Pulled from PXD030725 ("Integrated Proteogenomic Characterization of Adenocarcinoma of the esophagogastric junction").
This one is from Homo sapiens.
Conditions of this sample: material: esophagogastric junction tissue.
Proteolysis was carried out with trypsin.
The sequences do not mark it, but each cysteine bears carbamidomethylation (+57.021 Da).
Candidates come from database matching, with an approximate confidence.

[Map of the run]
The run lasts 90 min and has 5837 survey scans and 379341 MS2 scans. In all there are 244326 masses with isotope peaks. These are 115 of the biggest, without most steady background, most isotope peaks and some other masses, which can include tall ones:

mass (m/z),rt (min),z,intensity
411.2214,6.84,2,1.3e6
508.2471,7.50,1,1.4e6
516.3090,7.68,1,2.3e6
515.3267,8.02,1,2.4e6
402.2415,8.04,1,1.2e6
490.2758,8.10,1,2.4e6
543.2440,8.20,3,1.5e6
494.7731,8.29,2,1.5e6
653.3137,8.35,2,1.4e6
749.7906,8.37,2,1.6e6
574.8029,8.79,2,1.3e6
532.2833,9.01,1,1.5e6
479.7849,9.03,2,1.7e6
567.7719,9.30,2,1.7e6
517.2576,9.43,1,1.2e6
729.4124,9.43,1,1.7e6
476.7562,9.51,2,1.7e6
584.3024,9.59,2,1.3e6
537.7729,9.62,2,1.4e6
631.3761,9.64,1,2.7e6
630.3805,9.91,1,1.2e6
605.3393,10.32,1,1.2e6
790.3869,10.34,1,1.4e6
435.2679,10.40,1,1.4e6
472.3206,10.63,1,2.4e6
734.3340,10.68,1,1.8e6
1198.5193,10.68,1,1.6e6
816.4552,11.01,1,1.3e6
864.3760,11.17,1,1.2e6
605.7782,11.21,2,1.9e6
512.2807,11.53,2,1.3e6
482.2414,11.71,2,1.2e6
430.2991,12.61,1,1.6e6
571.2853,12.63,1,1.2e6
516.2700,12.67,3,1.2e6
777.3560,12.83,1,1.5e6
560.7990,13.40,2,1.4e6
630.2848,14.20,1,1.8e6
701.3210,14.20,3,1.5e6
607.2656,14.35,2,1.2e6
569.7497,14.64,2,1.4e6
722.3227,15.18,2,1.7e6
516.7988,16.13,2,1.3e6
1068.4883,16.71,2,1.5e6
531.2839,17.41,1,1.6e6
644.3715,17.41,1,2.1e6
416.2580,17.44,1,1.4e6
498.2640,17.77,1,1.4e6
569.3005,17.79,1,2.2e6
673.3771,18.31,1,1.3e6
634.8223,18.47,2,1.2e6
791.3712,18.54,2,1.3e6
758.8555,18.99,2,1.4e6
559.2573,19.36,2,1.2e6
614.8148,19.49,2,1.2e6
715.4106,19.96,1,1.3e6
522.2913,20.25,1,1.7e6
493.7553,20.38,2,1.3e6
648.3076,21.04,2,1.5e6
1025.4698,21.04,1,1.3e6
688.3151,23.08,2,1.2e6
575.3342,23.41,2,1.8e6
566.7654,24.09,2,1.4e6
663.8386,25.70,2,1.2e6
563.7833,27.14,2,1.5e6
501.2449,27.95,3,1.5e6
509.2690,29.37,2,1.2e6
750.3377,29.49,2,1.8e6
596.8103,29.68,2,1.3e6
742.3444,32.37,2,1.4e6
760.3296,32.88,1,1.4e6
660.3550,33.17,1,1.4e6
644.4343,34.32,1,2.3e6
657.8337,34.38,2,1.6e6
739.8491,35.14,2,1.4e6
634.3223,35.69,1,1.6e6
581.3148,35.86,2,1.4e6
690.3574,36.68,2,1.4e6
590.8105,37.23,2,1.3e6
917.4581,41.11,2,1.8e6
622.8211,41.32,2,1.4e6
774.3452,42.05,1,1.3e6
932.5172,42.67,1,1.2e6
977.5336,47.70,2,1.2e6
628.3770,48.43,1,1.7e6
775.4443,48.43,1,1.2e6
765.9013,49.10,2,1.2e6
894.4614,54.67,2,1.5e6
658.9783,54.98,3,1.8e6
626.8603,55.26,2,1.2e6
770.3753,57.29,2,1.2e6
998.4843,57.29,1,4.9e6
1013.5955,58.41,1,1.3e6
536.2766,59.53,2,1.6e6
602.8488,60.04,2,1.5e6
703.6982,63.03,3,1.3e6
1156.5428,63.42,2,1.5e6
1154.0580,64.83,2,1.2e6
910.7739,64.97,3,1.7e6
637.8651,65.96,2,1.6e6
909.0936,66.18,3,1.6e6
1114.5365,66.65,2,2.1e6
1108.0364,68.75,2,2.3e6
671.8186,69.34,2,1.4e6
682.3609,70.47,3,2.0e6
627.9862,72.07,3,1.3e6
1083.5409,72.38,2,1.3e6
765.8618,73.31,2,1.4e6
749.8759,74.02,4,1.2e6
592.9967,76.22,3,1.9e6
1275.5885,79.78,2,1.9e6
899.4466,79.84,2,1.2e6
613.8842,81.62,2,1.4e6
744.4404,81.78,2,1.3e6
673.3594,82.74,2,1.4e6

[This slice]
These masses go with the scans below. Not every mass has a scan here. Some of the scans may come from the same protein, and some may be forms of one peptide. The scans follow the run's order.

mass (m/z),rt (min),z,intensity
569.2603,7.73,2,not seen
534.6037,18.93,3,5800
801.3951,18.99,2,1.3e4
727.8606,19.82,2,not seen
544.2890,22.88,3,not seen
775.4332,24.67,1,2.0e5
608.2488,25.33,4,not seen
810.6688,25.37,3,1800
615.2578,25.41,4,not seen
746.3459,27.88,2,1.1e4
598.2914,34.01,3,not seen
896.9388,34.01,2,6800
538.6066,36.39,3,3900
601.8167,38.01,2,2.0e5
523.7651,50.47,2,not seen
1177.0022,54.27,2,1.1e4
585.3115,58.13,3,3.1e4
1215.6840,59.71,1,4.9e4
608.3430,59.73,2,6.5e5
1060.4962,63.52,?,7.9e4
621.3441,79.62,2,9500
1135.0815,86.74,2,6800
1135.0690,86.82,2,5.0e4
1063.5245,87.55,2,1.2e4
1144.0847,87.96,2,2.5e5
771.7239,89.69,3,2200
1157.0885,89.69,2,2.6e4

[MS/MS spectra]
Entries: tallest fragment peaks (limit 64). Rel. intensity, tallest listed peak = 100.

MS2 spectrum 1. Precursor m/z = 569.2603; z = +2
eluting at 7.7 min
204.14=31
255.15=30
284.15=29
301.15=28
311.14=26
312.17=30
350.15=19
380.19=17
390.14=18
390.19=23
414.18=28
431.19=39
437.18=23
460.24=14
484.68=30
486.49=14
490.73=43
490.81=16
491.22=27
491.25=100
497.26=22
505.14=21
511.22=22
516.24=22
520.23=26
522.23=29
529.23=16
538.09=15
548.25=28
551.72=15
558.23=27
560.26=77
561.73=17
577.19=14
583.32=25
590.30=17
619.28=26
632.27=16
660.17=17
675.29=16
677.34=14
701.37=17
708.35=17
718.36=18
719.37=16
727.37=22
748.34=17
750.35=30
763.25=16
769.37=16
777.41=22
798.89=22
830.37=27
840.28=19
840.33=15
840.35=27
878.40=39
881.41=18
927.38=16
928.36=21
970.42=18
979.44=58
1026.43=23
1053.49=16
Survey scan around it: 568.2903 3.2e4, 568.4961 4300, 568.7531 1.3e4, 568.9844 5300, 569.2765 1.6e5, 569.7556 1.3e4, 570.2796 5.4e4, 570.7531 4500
Top hit: SATCQVTADGK, 99%
Source protein: Stabilin-1 (STAB1, Q9NY15)
What each peak is: 491.25 y5 | 560.26 parent-H2O^2+ | 979.44 y9 | 431.19 y8-NH3^2+ | 878.40 y8 | 301.15 y3-H2O | 390.14 internal TCQ | 718.36 y7 | 748.34 b7 | 590.30 y6

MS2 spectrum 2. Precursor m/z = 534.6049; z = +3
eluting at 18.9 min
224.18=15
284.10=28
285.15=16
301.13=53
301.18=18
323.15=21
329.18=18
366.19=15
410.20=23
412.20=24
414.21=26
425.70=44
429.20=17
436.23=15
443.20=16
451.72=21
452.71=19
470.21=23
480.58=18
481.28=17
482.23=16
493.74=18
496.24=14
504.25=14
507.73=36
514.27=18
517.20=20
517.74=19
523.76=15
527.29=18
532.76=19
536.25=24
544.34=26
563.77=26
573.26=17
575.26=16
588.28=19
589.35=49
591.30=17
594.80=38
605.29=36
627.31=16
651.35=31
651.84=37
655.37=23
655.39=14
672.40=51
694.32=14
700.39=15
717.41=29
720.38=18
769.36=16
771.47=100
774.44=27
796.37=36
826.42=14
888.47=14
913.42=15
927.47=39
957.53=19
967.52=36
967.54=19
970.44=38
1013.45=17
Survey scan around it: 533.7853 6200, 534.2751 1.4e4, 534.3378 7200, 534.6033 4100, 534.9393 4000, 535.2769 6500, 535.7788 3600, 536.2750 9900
Top hit: YHIYNHGQLTVEK, 99%
Source protein: Stabilin-1 (STAB1, Q9NY15)
What each peak is: 301.13 b2 | 589.35 y5 | 594.80 y10^2+ | 651.84 y11^2+ M+1 | 605.29 b10-H2O^2+ | 651.35 y11^2+ | 717.41 y6 | 774.44 y7 | 563.77 b9^2+ | 414.21 b3 | 1013.45 b8 | 443.20 b7^2+ | 436.23 internal HGQL | 700.39 y6-NH3

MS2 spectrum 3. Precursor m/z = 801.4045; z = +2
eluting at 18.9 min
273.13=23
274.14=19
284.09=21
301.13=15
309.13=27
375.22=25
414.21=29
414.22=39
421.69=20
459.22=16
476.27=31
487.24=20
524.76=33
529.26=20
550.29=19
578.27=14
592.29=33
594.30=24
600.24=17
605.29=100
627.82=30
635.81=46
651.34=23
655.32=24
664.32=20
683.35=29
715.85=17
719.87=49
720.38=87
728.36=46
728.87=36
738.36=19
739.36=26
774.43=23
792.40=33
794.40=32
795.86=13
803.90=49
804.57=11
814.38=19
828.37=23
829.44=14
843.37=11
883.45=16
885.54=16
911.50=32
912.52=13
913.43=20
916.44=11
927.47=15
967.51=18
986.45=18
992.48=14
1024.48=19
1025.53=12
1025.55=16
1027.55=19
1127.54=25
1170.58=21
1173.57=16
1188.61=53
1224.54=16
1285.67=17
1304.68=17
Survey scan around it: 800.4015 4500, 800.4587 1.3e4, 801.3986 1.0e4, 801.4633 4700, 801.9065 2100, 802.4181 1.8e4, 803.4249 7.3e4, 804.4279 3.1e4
Same neutral mass as scan 2, at another charge and at about the same time. Recurring here: that scan's b2, b3, y7 and y11^2+.
Top hit: YHIYNHGQLTVEK, 99%
Source protein: Stabilin-1 (STAB1, Q9NY15)
What each peak is: 605.29 b10-H2O^2+ | 1188.61 y10 | 719.87 y12^2+ | 728.36 b12^2+ | 792.40 parent-H2O^2+ | 911.50 y8 | 476.27 y4 | 414.21 b3 | 309.13 internal NHG | 375.22 y3 | 655.32 b11-NH3^2+ | 774.43 y7 | 651.34 y11^2+ | 828.37 b6 | 1170.58 y10-H2O | 1025.55 y9 | 301.13 b2

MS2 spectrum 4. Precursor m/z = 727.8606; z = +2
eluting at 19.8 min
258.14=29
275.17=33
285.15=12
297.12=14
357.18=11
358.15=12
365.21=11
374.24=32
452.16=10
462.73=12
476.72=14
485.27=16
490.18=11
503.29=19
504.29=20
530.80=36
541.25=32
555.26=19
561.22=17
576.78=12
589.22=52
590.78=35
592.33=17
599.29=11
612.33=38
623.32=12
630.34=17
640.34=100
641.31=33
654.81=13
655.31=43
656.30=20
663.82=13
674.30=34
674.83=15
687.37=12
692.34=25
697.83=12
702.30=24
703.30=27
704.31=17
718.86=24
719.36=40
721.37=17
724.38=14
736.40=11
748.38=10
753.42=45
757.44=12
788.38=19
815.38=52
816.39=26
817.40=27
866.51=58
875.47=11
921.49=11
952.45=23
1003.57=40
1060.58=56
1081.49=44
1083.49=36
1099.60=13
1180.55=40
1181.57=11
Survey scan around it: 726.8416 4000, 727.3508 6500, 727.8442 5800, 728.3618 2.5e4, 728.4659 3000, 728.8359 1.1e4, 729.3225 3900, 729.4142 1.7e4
Top hit: ACYGHLLHEVQK, 99%
Source protein: Stabilin-1 (STAB1, Q9NY15)
What each peak is: 640.34 y5 | 866.51 y7 | 1060.58 y9 | 589.22 b5 | 815.38 b7 | 753.42 y6 | 1081.49 b9 | 1180.55 b10 | 719.36 parent-H2O^2+ M+1 | 1003.57 y8 | 612.33 y10^2+ | 530.80 y9^2+ | 590.78 b10^2+ | 275.17 y2 | 541.25 b9^2+ | 374.24 y3 | 258.14 y2-NH3 | 692.34 y11^2+ | 718.86 parent-H2O^2+ | 702.30 b6 | 952.45 b8 | 503.29 y4 | 561.22 a5 | 485.27 y4-H2O | 476.72 b8^2+ | 654.81 b11^2+ | 623.32 y5-NH3 | 736.40 y6-NH3 | 452.16 b4

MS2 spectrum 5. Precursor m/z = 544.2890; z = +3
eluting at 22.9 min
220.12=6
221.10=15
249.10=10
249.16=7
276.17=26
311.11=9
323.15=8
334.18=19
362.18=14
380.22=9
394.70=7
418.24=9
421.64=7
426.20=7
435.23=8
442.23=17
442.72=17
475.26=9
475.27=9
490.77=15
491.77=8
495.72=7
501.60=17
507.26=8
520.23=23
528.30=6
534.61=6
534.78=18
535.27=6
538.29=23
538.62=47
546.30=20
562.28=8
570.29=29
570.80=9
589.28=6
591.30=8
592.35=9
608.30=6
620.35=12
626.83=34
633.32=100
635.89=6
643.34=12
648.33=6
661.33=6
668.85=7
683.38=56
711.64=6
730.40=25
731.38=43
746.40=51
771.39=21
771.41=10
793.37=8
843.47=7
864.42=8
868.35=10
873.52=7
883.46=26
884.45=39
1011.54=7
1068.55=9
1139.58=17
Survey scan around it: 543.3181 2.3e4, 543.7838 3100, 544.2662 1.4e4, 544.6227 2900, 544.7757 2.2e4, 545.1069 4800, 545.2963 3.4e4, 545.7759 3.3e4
Top hit: QHIIAGQHILEDTR, 99%
Source protein: Stabilin-1 (STAB1, Q9NY15)
What each peak is: 633.32 y5 | 683.38 y12^2+ | 746.40 y6 | 538.62 parent-NH3^3+ | 731.38 b7-NH3 | 626.83 y11^2+ | 570.29 y10^2+ | 883.46 y7 | 276.17 y2 | 730.40 b7-H2O | 520.23 y4 | 538.29 parent-H2O^3+ | 546.30 b5-NH3 | 534.78 y9^2+ | 501.60 y13^3+ | 442.23 y7^2+ | 1139.58 y10 | 490.77 b9-H2O^2+ | 362.18 b3-NH3 | 620.35 b6 | 249.10 b2-NH3 | 1068.55 y9 | 592.35 a6 | 475.26 b4-NH3 | 323.15 internal GQH | 1011.54 y8

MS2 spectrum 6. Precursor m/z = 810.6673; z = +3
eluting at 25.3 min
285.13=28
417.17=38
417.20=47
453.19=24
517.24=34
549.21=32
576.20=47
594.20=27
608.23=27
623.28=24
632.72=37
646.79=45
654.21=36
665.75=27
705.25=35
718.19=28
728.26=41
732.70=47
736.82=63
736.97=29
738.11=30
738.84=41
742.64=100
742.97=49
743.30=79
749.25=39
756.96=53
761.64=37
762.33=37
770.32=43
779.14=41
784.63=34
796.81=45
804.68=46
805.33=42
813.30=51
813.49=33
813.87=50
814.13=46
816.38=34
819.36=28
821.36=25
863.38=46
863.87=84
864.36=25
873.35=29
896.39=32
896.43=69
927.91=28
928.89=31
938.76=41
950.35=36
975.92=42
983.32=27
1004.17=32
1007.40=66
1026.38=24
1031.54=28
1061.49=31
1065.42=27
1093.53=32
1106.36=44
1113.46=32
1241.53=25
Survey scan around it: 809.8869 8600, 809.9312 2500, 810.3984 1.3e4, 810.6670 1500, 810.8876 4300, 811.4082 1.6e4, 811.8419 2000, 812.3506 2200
Top hit: FGPDCQSVCSCVHGVCNHGPR, 90%
Source protein: Stabilin-1 (STAB1, Q9NY15)
What each peak is: 863.87 y15^2+ M+1 | 896.43 y8 | 1007.40 y17^2+ | 863.38 y15^2+ | 646.79 y11^2+ | 770.32 y13^2+ | 417.17 b4 | 705.25 b6 | 517.24 y9^2+ | 1113.46 y19^2+ | 873.35 b8-H2O

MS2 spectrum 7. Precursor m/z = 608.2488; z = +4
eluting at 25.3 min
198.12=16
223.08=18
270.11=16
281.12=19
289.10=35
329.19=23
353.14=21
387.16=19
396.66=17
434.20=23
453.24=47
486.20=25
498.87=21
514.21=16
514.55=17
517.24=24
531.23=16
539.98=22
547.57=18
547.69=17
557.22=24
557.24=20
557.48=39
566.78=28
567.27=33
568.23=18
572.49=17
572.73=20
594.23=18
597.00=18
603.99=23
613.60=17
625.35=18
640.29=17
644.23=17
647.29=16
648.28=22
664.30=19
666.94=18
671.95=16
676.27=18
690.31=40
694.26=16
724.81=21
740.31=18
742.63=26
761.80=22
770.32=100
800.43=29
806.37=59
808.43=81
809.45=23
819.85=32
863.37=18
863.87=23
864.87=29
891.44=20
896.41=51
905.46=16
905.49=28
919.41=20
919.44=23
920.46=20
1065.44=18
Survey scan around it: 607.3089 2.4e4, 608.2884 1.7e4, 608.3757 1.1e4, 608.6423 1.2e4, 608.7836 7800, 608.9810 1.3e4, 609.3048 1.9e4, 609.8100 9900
The same neutral mass as scan 6, in a different charge state and at about the same time. Shared peaks include scan 6's y9^2+, y13^2+ and y15^2+.
Top hit: FGPDCQSVCSCVHGVCNHGPR, 99%
Source protein: Stabilin-1 (STAB1, Q9NY15)
What each peak is: 770.32 y13^2+ | 896.41 y8 | 690.31 y12^2+ | 557.48 y19^4+ M+1 | 819.85 y14^2+ | 566.78 y10^2+ | 742.63 y19^3+ | 557.22 y19^4+ | 517.24 y9^2+ | 863.87 y15^2+ M+1 | 603.99 parent-NH3^4+ | 329.19 y3 | 761.80 y13-NH3^2+ | 740.31 y6 | 863.37 y15^2+ | 270.11 internal GPD | 671.95 y17^3+

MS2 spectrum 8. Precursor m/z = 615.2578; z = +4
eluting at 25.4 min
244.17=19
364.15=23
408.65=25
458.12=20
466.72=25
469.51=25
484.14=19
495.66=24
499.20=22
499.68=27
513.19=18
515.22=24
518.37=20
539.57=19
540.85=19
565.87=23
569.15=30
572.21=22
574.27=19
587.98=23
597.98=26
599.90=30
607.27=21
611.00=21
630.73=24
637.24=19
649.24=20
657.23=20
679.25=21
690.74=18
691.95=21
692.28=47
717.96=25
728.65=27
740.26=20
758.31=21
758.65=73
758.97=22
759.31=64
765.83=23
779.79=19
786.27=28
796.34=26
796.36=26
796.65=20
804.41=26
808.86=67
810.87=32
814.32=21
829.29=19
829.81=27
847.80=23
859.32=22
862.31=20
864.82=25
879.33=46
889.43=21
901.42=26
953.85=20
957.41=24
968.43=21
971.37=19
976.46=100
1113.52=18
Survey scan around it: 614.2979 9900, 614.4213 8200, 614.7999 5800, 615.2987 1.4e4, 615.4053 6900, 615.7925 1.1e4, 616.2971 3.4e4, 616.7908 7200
Top hit: GQAQCHCPENYHGDGMVCLPK, 90%
Source protein: Stabilin-1 (STAB1, Q9NY15)
What each peak is: 976.46 y9 | 808.86 y14^2+ | 804.41 y7 | 901.42 y8-H2O | 957.41 y16^2+ | 847.80 b15-NH3^2+ | 611.00 parent-NH3^4+ | 758.31 y19^3+ | 691.95 y17^3+ | 244.17 y2 | 971.37 b17^2+ | 539.57 y14^3+ | 1113.52 y10

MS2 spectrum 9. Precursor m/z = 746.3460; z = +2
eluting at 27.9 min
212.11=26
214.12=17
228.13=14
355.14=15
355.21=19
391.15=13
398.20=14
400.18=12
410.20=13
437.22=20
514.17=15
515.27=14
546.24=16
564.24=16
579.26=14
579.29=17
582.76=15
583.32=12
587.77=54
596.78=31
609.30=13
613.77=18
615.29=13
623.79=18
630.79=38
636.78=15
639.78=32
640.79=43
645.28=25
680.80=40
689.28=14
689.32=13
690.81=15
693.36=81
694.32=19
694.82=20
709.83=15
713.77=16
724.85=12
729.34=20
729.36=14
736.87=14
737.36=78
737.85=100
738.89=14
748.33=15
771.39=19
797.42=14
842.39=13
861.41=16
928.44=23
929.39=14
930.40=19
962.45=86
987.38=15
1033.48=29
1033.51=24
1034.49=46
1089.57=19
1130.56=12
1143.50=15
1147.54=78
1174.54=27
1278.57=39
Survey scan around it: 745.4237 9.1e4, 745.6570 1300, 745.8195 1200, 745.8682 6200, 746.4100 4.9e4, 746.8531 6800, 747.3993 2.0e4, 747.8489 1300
Top hit: NVMNATDYVEHAK, 99%
Source protein: Syntaxin-2 (STX2, P32856)
What each peak is: 737.85 parent-NH3^2+ | 962.45 y8 | 737.36 parent-H2O^2+ | 1147.54 y10 | 680.80 y12-NH3^2+ | 1278.57 y11 | 630.79 y11-H2O^2+ | 639.78 y11^2+ | 1033.51 y9 | 355.21 y3 | 214.12 b2 | 861.41 y7 | 729.36 y6-NH3 | 689.32 y12^2+ | 583.32 y5

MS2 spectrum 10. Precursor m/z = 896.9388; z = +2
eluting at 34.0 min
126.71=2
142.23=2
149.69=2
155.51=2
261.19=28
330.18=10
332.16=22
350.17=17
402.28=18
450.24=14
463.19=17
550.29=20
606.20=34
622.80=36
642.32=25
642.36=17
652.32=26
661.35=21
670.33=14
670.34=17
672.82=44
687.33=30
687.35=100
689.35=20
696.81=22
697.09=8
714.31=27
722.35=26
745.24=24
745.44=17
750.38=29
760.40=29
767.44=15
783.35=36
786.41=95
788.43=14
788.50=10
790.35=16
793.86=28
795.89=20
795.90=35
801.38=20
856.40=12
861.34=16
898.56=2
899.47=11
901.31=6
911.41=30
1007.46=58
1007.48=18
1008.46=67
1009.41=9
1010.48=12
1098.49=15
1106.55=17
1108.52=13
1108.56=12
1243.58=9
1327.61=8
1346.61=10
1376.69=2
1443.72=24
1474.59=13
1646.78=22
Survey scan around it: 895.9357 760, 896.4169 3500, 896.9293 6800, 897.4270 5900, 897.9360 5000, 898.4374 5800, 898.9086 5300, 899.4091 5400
Top hit: TTFVTHVPCTSCAAIK, 99%
Source protein: Stabilin-1 (STAB1, Q9NY15)
What each peak is: 687.35 b6 | 786.41 b7 | 1008.46 y9 M+1 | 1007.46 y9 | 672.82 y12^2+ | 750.38 y7 | 722.35 y13^2+ | 1443.72 y13 | 332.16 b3-H2O | 1646.78 b15 | 795.89 y14^2+ | 550.29 b5 | 402.28 y4 | 350.17 b3 | 1106.55 y10 | 1243.58 y11 | 1327.61 y12-NH3

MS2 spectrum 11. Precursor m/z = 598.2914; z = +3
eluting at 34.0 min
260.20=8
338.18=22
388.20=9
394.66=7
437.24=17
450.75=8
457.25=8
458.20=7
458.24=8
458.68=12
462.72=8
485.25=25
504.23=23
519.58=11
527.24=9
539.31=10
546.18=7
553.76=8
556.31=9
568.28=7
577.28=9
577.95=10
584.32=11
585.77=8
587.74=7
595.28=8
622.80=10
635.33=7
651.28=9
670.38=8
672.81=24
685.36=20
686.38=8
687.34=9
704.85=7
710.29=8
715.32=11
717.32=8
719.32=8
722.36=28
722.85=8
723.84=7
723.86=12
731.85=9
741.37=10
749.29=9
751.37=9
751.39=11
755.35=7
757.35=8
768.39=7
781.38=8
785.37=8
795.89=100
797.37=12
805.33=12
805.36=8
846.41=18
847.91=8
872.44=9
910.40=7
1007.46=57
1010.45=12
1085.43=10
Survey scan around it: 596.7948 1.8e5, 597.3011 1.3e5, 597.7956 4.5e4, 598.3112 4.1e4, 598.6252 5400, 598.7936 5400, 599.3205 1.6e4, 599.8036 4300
The same neutral mass as scan 10, in a different charge state and at about the same time. The peaks in common include scan 10's b6, y9, y12^2+, y13^2+ and y14^2+.
Top hit: TTFVTHVPCTSCAAIK, 99%
Source protein: Stabilin-1 (STAB1, Q9NY15)
What each peak is: 795.89 y14^2+ | 1007.46 y9 | 722.36 y13^2+ | 485.25 internal FVTH | 672.81 y12^2+ | 504.23 y9^2+ | 846.41 y15^2+ | 437.24 internal VTHV | 687.34 b6 | 260.20 y2 | 553.76 y10^2+ | 768.39 b7-H2O | 910.40 y8

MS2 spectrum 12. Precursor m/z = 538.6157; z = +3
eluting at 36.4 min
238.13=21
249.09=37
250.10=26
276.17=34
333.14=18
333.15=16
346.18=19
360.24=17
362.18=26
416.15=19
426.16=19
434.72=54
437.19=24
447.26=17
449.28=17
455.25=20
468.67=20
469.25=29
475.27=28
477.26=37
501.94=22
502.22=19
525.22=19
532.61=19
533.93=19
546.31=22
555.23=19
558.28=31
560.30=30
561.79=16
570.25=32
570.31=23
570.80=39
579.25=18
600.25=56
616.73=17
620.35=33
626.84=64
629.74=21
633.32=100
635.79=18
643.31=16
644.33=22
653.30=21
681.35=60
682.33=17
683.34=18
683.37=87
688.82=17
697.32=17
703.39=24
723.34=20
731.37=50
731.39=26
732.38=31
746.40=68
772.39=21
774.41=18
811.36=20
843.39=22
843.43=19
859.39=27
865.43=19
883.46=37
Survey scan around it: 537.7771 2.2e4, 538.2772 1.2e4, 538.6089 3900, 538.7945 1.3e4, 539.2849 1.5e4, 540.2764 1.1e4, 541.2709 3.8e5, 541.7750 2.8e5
Relative to scan 5, the neutral mass is about 17.02 Da lighter. The peaks in common include scan 5's y2, y5, y6, y7, y11^2+ and y12^2+.
Top hit: (pyro)-QHIIAGQHILEDTR, 99%
Source protein: Stabilin-1 (STAB1, Q9NY15)
What each peak is: 633.32 y5 | 683.37 y12^2+ | 746.40 y6 | 626.84 y11^2+ | 434.72 b8^2+ | 883.46 y7 | 249.09 b2 | 276.17 y2 | 475.27 b4 | 731.39 b7 | 362.18 b3 | 703.39 a7 | 546.31 b5 | 532.61 parent-H2O^3+ | 502.22 y4-H2O | 561.79 y10-NH3^2+

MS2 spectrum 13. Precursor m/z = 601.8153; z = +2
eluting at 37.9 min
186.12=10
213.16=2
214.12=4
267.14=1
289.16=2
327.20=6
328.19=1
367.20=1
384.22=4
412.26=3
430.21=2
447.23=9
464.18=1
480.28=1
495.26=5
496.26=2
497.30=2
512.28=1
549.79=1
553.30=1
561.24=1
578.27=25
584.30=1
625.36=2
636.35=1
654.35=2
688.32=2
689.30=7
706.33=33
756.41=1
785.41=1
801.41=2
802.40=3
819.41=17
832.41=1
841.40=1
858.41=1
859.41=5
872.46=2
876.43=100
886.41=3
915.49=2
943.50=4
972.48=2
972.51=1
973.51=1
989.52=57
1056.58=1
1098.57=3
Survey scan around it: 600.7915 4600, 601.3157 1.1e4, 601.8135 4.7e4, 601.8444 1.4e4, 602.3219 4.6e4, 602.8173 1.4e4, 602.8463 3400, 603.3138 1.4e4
Top hit: NVIGLQMGTNR, 99%
Source protein: Transgelin-2 (TAGLN2, P37802)
What each peak is: 876.43 y8 | 989.52 y9 | 706.33 y6 | 578.27 y5 | 819.41 y7 | 186.12 a2 | 447.23 y4 | 689.30 y6-NH3 | 327.20 b3 | 859.41 y8-NH3 | 495.26 y9^2+ | 214.12 b2 | 384.22 b4 | 412.26 internal IGLQ | 430.21 y4-NH3 | 972.48 y9-NH3 | 289.16 y2 | 497.30 b5 | 625.36 b6 | 688.32 y6-H2O | 367.20 b4-NH3 | 756.41 b7 | 561.24 y5-NH3 | 480.28 b5-NH3 | 858.41 y8-H2O

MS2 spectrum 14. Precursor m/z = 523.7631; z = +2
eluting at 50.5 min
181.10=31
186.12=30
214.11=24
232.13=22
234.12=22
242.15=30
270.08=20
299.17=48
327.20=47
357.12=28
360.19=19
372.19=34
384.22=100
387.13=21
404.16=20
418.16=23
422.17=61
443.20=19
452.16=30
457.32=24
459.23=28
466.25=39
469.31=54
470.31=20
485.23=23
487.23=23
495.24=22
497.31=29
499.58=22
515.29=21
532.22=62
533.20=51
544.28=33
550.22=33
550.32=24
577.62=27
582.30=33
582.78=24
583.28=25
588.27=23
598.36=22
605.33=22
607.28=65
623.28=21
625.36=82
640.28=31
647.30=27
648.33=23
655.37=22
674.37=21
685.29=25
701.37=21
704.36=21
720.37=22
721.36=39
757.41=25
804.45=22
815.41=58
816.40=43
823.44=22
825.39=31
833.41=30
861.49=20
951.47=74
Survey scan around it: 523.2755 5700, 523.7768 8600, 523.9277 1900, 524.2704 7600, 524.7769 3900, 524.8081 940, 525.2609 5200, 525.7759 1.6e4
Against scan 13, the neutral mass is about 156.10 Da lighter. Recurring here: scan 13's b2, b3, b4, b5 and b6. Shifted by that mass: that scan's y5 to 422.17 (y4 here), y6 to 550.22 (y5 here), y9 to 833.41 (y8 here).
Top hit: NVIGLQMGTN, 98%
Source protein: Transgelin-2 (TAGLN2, P37802)
What each peak is: 384.22 b4 | 625.36 b6 | 532.22 y5-H2O | 422.17 y4 | 815.41 y8-H2O | 469.31 a5 | 533.20 y5-NH3 | 299.17 internal GLQ | 327.20 b3 | 816.40 y8-NH3 | 550.22 y5 | 833.41 y8 | 186.12 a2 | 497.31 b5 | 214.11 b2 | 404.16 y4-H2O

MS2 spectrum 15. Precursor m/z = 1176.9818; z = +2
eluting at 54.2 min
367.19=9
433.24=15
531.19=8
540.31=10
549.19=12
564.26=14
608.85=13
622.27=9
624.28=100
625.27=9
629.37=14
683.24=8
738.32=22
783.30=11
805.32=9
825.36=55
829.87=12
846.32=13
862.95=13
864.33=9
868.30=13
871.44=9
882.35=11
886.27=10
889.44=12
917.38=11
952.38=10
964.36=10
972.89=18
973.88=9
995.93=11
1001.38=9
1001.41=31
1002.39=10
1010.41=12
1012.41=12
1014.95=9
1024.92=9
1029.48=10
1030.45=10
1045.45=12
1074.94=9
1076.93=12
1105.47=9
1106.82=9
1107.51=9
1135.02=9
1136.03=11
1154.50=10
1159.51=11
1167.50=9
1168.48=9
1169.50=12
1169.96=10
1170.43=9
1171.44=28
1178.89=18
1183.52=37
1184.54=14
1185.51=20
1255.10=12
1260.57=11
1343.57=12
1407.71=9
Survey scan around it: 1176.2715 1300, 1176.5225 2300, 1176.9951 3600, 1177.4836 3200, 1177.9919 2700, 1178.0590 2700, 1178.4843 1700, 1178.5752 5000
Top hit: GFFGPDCTQCPGGFSNPCYGK, 90%
Source protein: Stabilin-1 (STAB1, Q9NY15)
What each peak is: 624.28 y5 | 825.36 y7 | 1183.52 y11 | 1001.41 y18^2+ | 738.32 y6 | 972.89 y17^2+ | 1010.41 b9 | 1343.57 y12 | 1012.41 y9-NH3 | 882.35 b8 | 964.36 y17-NH3^2+ | 1168.48 parent-NH3^2+ | 864.33 b8-H2O | 1074.94 y19^2+ | 1170.43 b10

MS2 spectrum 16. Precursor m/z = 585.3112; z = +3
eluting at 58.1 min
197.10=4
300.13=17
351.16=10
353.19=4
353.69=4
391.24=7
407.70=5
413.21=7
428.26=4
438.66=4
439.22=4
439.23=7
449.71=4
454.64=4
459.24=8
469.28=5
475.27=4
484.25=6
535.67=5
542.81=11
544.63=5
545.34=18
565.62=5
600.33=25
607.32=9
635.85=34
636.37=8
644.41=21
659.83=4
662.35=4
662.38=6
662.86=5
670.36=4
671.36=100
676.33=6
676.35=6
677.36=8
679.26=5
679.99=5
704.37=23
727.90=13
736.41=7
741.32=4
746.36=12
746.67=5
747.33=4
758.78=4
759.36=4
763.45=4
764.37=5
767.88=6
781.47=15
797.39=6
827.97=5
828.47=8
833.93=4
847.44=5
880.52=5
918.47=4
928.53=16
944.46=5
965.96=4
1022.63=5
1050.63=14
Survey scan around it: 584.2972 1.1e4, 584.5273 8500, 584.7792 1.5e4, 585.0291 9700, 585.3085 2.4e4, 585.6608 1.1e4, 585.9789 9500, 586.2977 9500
Top hit: ANNIAAN(deam)GVFHVVTGLR, 99%
Source protein: Stabilin-1 (STAB1, Q9NY15)
What each peak is: 671.36 y13^2+ | 635.85 y12^2+ | 600.33 y11^2+ | 644.41 y6 | 545.34 y5 | 300.13 b3 | 928.53 y8 | 781.47 y7 | 727.90 y14^2+ | 542.81 y10^2+ | 391.24 y7^2+ | 413.21 b4 | 484.25 b5 | 662.35 y13-H2O^2+ | 428.26 y4-H2O | 763.45 y7-H2O

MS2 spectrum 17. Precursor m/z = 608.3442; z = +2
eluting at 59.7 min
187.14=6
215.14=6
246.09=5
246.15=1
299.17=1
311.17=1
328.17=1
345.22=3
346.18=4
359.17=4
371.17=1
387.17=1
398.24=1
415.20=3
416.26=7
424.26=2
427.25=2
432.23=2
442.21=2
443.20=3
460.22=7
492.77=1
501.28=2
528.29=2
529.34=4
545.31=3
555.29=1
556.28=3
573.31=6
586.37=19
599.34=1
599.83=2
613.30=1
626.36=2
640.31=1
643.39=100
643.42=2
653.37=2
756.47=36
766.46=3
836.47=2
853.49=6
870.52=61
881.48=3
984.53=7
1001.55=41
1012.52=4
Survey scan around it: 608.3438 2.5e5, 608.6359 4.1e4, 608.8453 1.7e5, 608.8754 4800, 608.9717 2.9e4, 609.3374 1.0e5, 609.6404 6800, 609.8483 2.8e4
Top hit: TLMNLGGLAVAR, 99%
Source protein: Transgelin-2 (TAGLN2, P37802)
What each peak is: 643.39 y7 | 870.52 y9 | 1001.55 y10 | 756.47 y8 | 586.37 y6 | 416.26 y4 | 984.53 y10-NH3 | 460.22 b4 | 215.14 b2 | 853.49 y9-NH3 | 187.14 a2 | 573.31 b5 | 246.09 internal MN | 359.17 internal LMN | 529.34 y5 | 346.18 b3 | 556.28 b5-NH3 | 443.20 b4-NH3 | 345.22 y3 | 545.31 a5 | 599.83 parent-NH3^2+ | 501.28 y10^2+ | 626.36 y7-NH3 | 442.21 b4-H2O | 432.23 a4 | 427.25 y9-NH3^2+ | 246.15 y2 | 328.17 b3-H2O | 555.29 b5-H2O | 492.77 y10-NH3^2+ | 599.34 parent-H2O^2+ | 613.30 b6-NH3 | 299.17 internal GGLA

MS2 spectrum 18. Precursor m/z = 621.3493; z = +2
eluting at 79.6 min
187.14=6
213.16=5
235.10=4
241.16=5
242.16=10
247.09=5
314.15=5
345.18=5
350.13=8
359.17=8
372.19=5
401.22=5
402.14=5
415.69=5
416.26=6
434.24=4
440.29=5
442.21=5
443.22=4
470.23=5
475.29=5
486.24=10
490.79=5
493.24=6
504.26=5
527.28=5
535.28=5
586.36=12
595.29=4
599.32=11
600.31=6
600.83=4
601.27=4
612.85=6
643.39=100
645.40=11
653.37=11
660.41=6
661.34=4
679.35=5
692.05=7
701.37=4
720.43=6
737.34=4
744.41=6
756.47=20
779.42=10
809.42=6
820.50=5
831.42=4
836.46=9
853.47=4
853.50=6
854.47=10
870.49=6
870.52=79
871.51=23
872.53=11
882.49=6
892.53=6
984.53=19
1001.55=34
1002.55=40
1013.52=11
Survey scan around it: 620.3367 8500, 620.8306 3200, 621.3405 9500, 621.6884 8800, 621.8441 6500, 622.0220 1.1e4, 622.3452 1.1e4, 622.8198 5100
Against scan 17, this peptide measures about 26.01 Da heavier. The peaks in common include that scan's y4, y6, y7, y8, y9 and y10. Moved by the same mass: that scan's b3 to 372.19, b4 to 486.24, b5 to 599.32.
Top hit: (+26)-TLMNLGGLAVAR, 85%
Source protein: Transgelin-2 (TAGLN2, P37802)
What each peak is: 643.39 y7 | 870.52 y9 | 1002.55 y10 M+1 | 1001.55 y10 | 756.47 y8 | 984.53 y10-NH3 | 586.36 y6 | 599.32 b5 | 486.24 b4 | 809.42 b8-NH3 | 612.85 parent-NH3^2+ | 416.26 y4 | 213.16 a2 | 372.19 b3

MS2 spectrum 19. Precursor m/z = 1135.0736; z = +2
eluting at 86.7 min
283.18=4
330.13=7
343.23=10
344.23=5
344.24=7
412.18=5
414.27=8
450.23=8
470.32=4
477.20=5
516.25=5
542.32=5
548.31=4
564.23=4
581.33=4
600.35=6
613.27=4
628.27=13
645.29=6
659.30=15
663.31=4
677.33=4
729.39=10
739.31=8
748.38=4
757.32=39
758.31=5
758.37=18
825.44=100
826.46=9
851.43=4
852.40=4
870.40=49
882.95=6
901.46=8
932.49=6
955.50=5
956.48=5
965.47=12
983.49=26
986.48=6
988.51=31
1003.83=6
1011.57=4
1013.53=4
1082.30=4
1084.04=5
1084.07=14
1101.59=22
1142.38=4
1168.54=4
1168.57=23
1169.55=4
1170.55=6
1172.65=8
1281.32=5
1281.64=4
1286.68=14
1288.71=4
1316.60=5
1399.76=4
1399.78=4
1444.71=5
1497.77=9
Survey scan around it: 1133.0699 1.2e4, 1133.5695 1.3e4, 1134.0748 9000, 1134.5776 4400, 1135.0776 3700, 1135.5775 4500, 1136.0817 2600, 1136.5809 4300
Top hit: DGT(-h2o)VLCELINALYPEGQAPVK, 50% / D(-h2o)GTVLCELINALYPEGQAPVK, 40%
Source protein: Transgelin-2 (TAGLN2, P37802)
What each peak is (best match): 825.44 y8 | 870.40 b8 | 757.32 b7 | 988.51 y9 | 983.49 b9 | 1168.57 b11 | 1101.59 y10 | 1286.68 y12 | 628.27 b6 | 965.47 b9-H2O | 343.23 y3 | 1172.65 y11 | 414.27 y4 | 901.46 y16^2+ | 739.31 b7-H2O | 516.25 internal LCEL | 412.18 internal PEGQ | 542.32 y5 | 1444.71 b13 | 1281.64 b12 | 1399.76 y13 | 852.40 b8-H2O

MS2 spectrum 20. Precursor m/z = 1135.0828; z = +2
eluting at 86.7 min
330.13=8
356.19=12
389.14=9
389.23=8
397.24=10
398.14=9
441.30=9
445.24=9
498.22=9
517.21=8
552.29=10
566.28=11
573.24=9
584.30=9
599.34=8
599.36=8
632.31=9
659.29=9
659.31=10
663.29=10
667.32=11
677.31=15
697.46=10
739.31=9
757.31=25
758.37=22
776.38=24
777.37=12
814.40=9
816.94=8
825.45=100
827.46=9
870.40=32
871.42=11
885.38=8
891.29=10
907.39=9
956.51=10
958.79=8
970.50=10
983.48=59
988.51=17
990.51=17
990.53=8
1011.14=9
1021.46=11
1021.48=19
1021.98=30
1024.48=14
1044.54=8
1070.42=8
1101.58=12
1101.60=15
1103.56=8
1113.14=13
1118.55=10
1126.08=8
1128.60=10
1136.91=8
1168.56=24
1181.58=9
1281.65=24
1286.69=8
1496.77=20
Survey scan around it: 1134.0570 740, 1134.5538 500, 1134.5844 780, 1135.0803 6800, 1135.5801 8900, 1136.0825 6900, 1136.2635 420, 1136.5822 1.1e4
Top hit: DGT(-h2o)VLCELINALYPEGQAPVK, 15% / D(-h2o)GTVLCELINALYPEGQAPVK, 15% / DGTVLCE(-h2o)LINALYPEGQAPVK, 5%
Source protein: Transgelin-2 (TAGLN2, P37802), if the peptide is right
What each peak is (best match): 825.45 y8 | 983.48 b9 | 870.40 b8 | 757.31 b7 | 1281.65 b12 | 1168.56 b11 | 988.51 y9 | 1101.60 y10 | 397.24 y4-NH3 | 970.50 y9-H2O | 445.24 internal ALYP | 739.31 b7-H2O | 599.34 y6 | 1126.08 parent-H2O^2+ | 1286.69 y12

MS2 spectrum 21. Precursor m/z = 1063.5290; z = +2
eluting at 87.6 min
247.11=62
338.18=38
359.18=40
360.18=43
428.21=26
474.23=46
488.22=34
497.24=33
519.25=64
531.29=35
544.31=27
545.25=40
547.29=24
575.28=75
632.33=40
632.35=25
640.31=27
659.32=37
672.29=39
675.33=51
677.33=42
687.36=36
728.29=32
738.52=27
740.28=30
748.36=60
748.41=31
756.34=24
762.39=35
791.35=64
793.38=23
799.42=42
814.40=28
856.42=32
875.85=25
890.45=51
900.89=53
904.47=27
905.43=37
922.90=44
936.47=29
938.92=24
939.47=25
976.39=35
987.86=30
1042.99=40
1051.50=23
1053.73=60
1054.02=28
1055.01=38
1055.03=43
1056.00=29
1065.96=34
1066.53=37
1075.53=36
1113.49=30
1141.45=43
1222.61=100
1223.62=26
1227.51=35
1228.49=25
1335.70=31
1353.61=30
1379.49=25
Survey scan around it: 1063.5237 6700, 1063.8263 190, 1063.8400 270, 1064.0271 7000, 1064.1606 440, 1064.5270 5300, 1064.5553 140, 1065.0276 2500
Top hit: (+26)-YGINTTDIFQTVDLWEGK, 90%
Source protein: Transgelin-2 (TAGLN2, P37802)
What each peak is: 1222.61 y10 | 575.28 b5 | 519.25 y4 | 791.35 b7 | 247.11 b2 | 474.23 b4 | 360.18 b3 | 1055.01 parent-NH3^2+ | 1075.53 y9 | 1335.70 y11 | 632.35 y5 | 547.29 a5 | 1051.50 b9

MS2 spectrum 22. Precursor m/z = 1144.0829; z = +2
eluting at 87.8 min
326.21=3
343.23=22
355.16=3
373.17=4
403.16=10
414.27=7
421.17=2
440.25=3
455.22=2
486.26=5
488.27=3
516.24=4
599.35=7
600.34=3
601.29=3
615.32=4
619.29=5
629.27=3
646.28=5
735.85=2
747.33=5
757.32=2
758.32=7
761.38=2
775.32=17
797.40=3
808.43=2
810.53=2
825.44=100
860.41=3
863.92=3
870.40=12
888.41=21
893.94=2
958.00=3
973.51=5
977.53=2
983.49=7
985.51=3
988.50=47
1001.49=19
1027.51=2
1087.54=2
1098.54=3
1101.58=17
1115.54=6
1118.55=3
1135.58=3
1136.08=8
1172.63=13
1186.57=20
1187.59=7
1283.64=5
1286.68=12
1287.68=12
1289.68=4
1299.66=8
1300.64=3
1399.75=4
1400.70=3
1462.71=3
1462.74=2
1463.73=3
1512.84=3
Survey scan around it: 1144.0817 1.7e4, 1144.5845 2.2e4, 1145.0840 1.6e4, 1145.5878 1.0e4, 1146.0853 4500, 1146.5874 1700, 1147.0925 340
Top hit: DGTVLCELINALYPEGQAPVK, 99%
Source protein: Transgelin-2 (TAGLN2, P37802)
What each peak is: 825.44 y8 | 988.50 y9 | 343.23 y3 | 888.41 b8 | 1186.57 b11 | 1001.49 b9 | 775.32 b7 | 1101.58 y10 | 1172.63 y11 | 870.40 b8-H2O | 1287.68 y12 M+1 | 1286.68 y12 | 403.16 internal LCE | 1299.66 b12 | 599.35 y6 | 983.49 b9-H2O | 414.27 y4 | 1115.54 b10 | 747.33 a7 | 646.28 b6 | 486.26 b5 | 373.17 b4 | 1399.75 y13 | 860.41 a8 | 355.16 b4-H2O | 1512.84 y14 | 326.21 y3-NH3 | 1135.58 parent-NH3^2+ | 958.00 y17^2+ | 1462.71 b13 | 757.32 b7-H2O | 1087.54 a10

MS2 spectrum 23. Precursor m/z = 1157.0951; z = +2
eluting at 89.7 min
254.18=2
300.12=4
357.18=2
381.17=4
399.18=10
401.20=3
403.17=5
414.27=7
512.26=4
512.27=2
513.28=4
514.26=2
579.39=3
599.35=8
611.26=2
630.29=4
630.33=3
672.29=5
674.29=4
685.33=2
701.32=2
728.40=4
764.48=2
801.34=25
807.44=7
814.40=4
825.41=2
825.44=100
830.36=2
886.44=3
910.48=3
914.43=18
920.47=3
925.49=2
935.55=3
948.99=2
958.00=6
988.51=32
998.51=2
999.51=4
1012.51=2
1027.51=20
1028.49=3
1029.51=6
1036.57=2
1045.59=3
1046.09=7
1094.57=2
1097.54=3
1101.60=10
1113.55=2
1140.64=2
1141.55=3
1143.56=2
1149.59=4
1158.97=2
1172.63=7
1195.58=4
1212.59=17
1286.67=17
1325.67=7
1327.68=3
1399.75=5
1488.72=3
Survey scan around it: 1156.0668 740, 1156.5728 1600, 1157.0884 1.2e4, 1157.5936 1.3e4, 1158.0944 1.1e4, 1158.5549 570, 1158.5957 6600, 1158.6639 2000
Compared with scan 22, this peptide measures about 26.02 Da heavier. Shared peaks include scan 22's y6, y8, y9, y10, y11, y12, y13 and y17^2+. Moved by the same mass: scan 22's b5 to 512.27, b7 to 801.34, b8 to 914.43, b9 to 1027.51, b10 to 1141.55.
Top hit: (+26)-DGTVLCELINALYPEGQAPVK, 90%
Source protein: Transgelin-2 (TAGLN2, P37802)
What each peak is: 825.44 y8 | 988.51 y9 | 801.34 b7 | 1027.51 b9 | 914.43 b8 | 1286.67 y12 | 1212.59 b11 | 399.18 b4 | 1101.60 y10 | 599.35 y6 | 1325.67 b12 | 1172.63 y11 | 414.27 y4 | 807.44 y8-H2O | 958.00 y17^2+ | 1399.75 y13 | 381.17 b4-H2O | 300.12 b3 | 728.40 y7 | 1141.55 b10 | 886.44 a8 | 948.99 y17-H2O^2+ | 512.27 b5 | 1113.55 a10

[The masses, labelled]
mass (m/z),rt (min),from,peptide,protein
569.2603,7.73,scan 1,SATCQVTADGK,STAB1
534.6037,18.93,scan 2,YHIYNHGQLTVEK,STAB1
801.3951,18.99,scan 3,YHIYNHGQLTVEK,STAB1
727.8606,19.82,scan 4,ACYGHLLHEVQK,STAB1
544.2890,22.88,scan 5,QHIIAGQHILEDTR,STAB1
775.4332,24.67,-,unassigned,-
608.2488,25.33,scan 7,FGPDCQSVCSCVHGVCNHGPR,STAB1
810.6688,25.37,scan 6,FGPDCQSVCSCVHGVCNHGPR,STAB1
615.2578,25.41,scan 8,GQAQCHCPENYHGDGMVCLPK,STAB1
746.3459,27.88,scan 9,NVMNATDYVEHAK,STX2
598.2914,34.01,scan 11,TTFVTHVPCTSCAAIK,STAB1
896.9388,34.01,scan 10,TTFVTHVPCTSCAAIK,STAB1
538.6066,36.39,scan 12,(pyro)-QHIIAGQHILEDTR,STAB1
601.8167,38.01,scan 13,NVIGLQMGTNR,TAGLN2
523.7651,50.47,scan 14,NVIGLQMGTN,TAGLN2
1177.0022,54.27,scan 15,GFFGPDCTQCPGGFSNPCYGK,STAB1
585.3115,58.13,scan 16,ANNIAAN(deam)GVFHVVTGLR,STAB1
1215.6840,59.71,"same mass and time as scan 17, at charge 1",TLMNLGGLAVAR,TAGLN2
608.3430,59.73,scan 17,TLMNLGGLAVAR,TAGLN2
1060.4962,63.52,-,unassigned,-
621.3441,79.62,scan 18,(+26)-TLMNLGGLAVAR,TAGLN2
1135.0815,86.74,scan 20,DGT(-h2o)VLCELINALYPEGQAPVK (only a guess),"TAGLN2, if the peptide is right"
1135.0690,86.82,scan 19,DGT(-h2o)VLCELINALYPEGQAPVK (site uncertain),TAGLN2
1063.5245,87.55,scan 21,(+26)-YGINTTDIFQTVDLWEGK,TAGLN2
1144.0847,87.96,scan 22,DGTVLCELINALYPEGQAPVK,TAGLN2
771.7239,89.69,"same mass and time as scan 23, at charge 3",(+26)-DGTVLCELINALYPEGQAPVK,TAGLN2
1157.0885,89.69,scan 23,(+26)-DGTVLCELINALYPEGQAPVK,TAGLN2

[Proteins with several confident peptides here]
- Scans 1, 2, 3, 4, 5, 6, 7, 8, 10, 11, 12, 15 and 16: 9 peptides of Stabilin-1 (STAB1, Q9NY15). These scans cover residues 36-51, 156-176, 253-273, 329-339, 354-365, 423-436, 478-494, 576-588 and 723-743 of its 2570 residues.
- Scans 13, 14, 17, 18, 19, 21, 22 and 23: 5 peptides of Transgelin-2 (TAGLN2, P37802). These scans cover residues 58-78, 103-120, 128-139 and 172-182 of its 199 residues. Scan 20 may belong here too.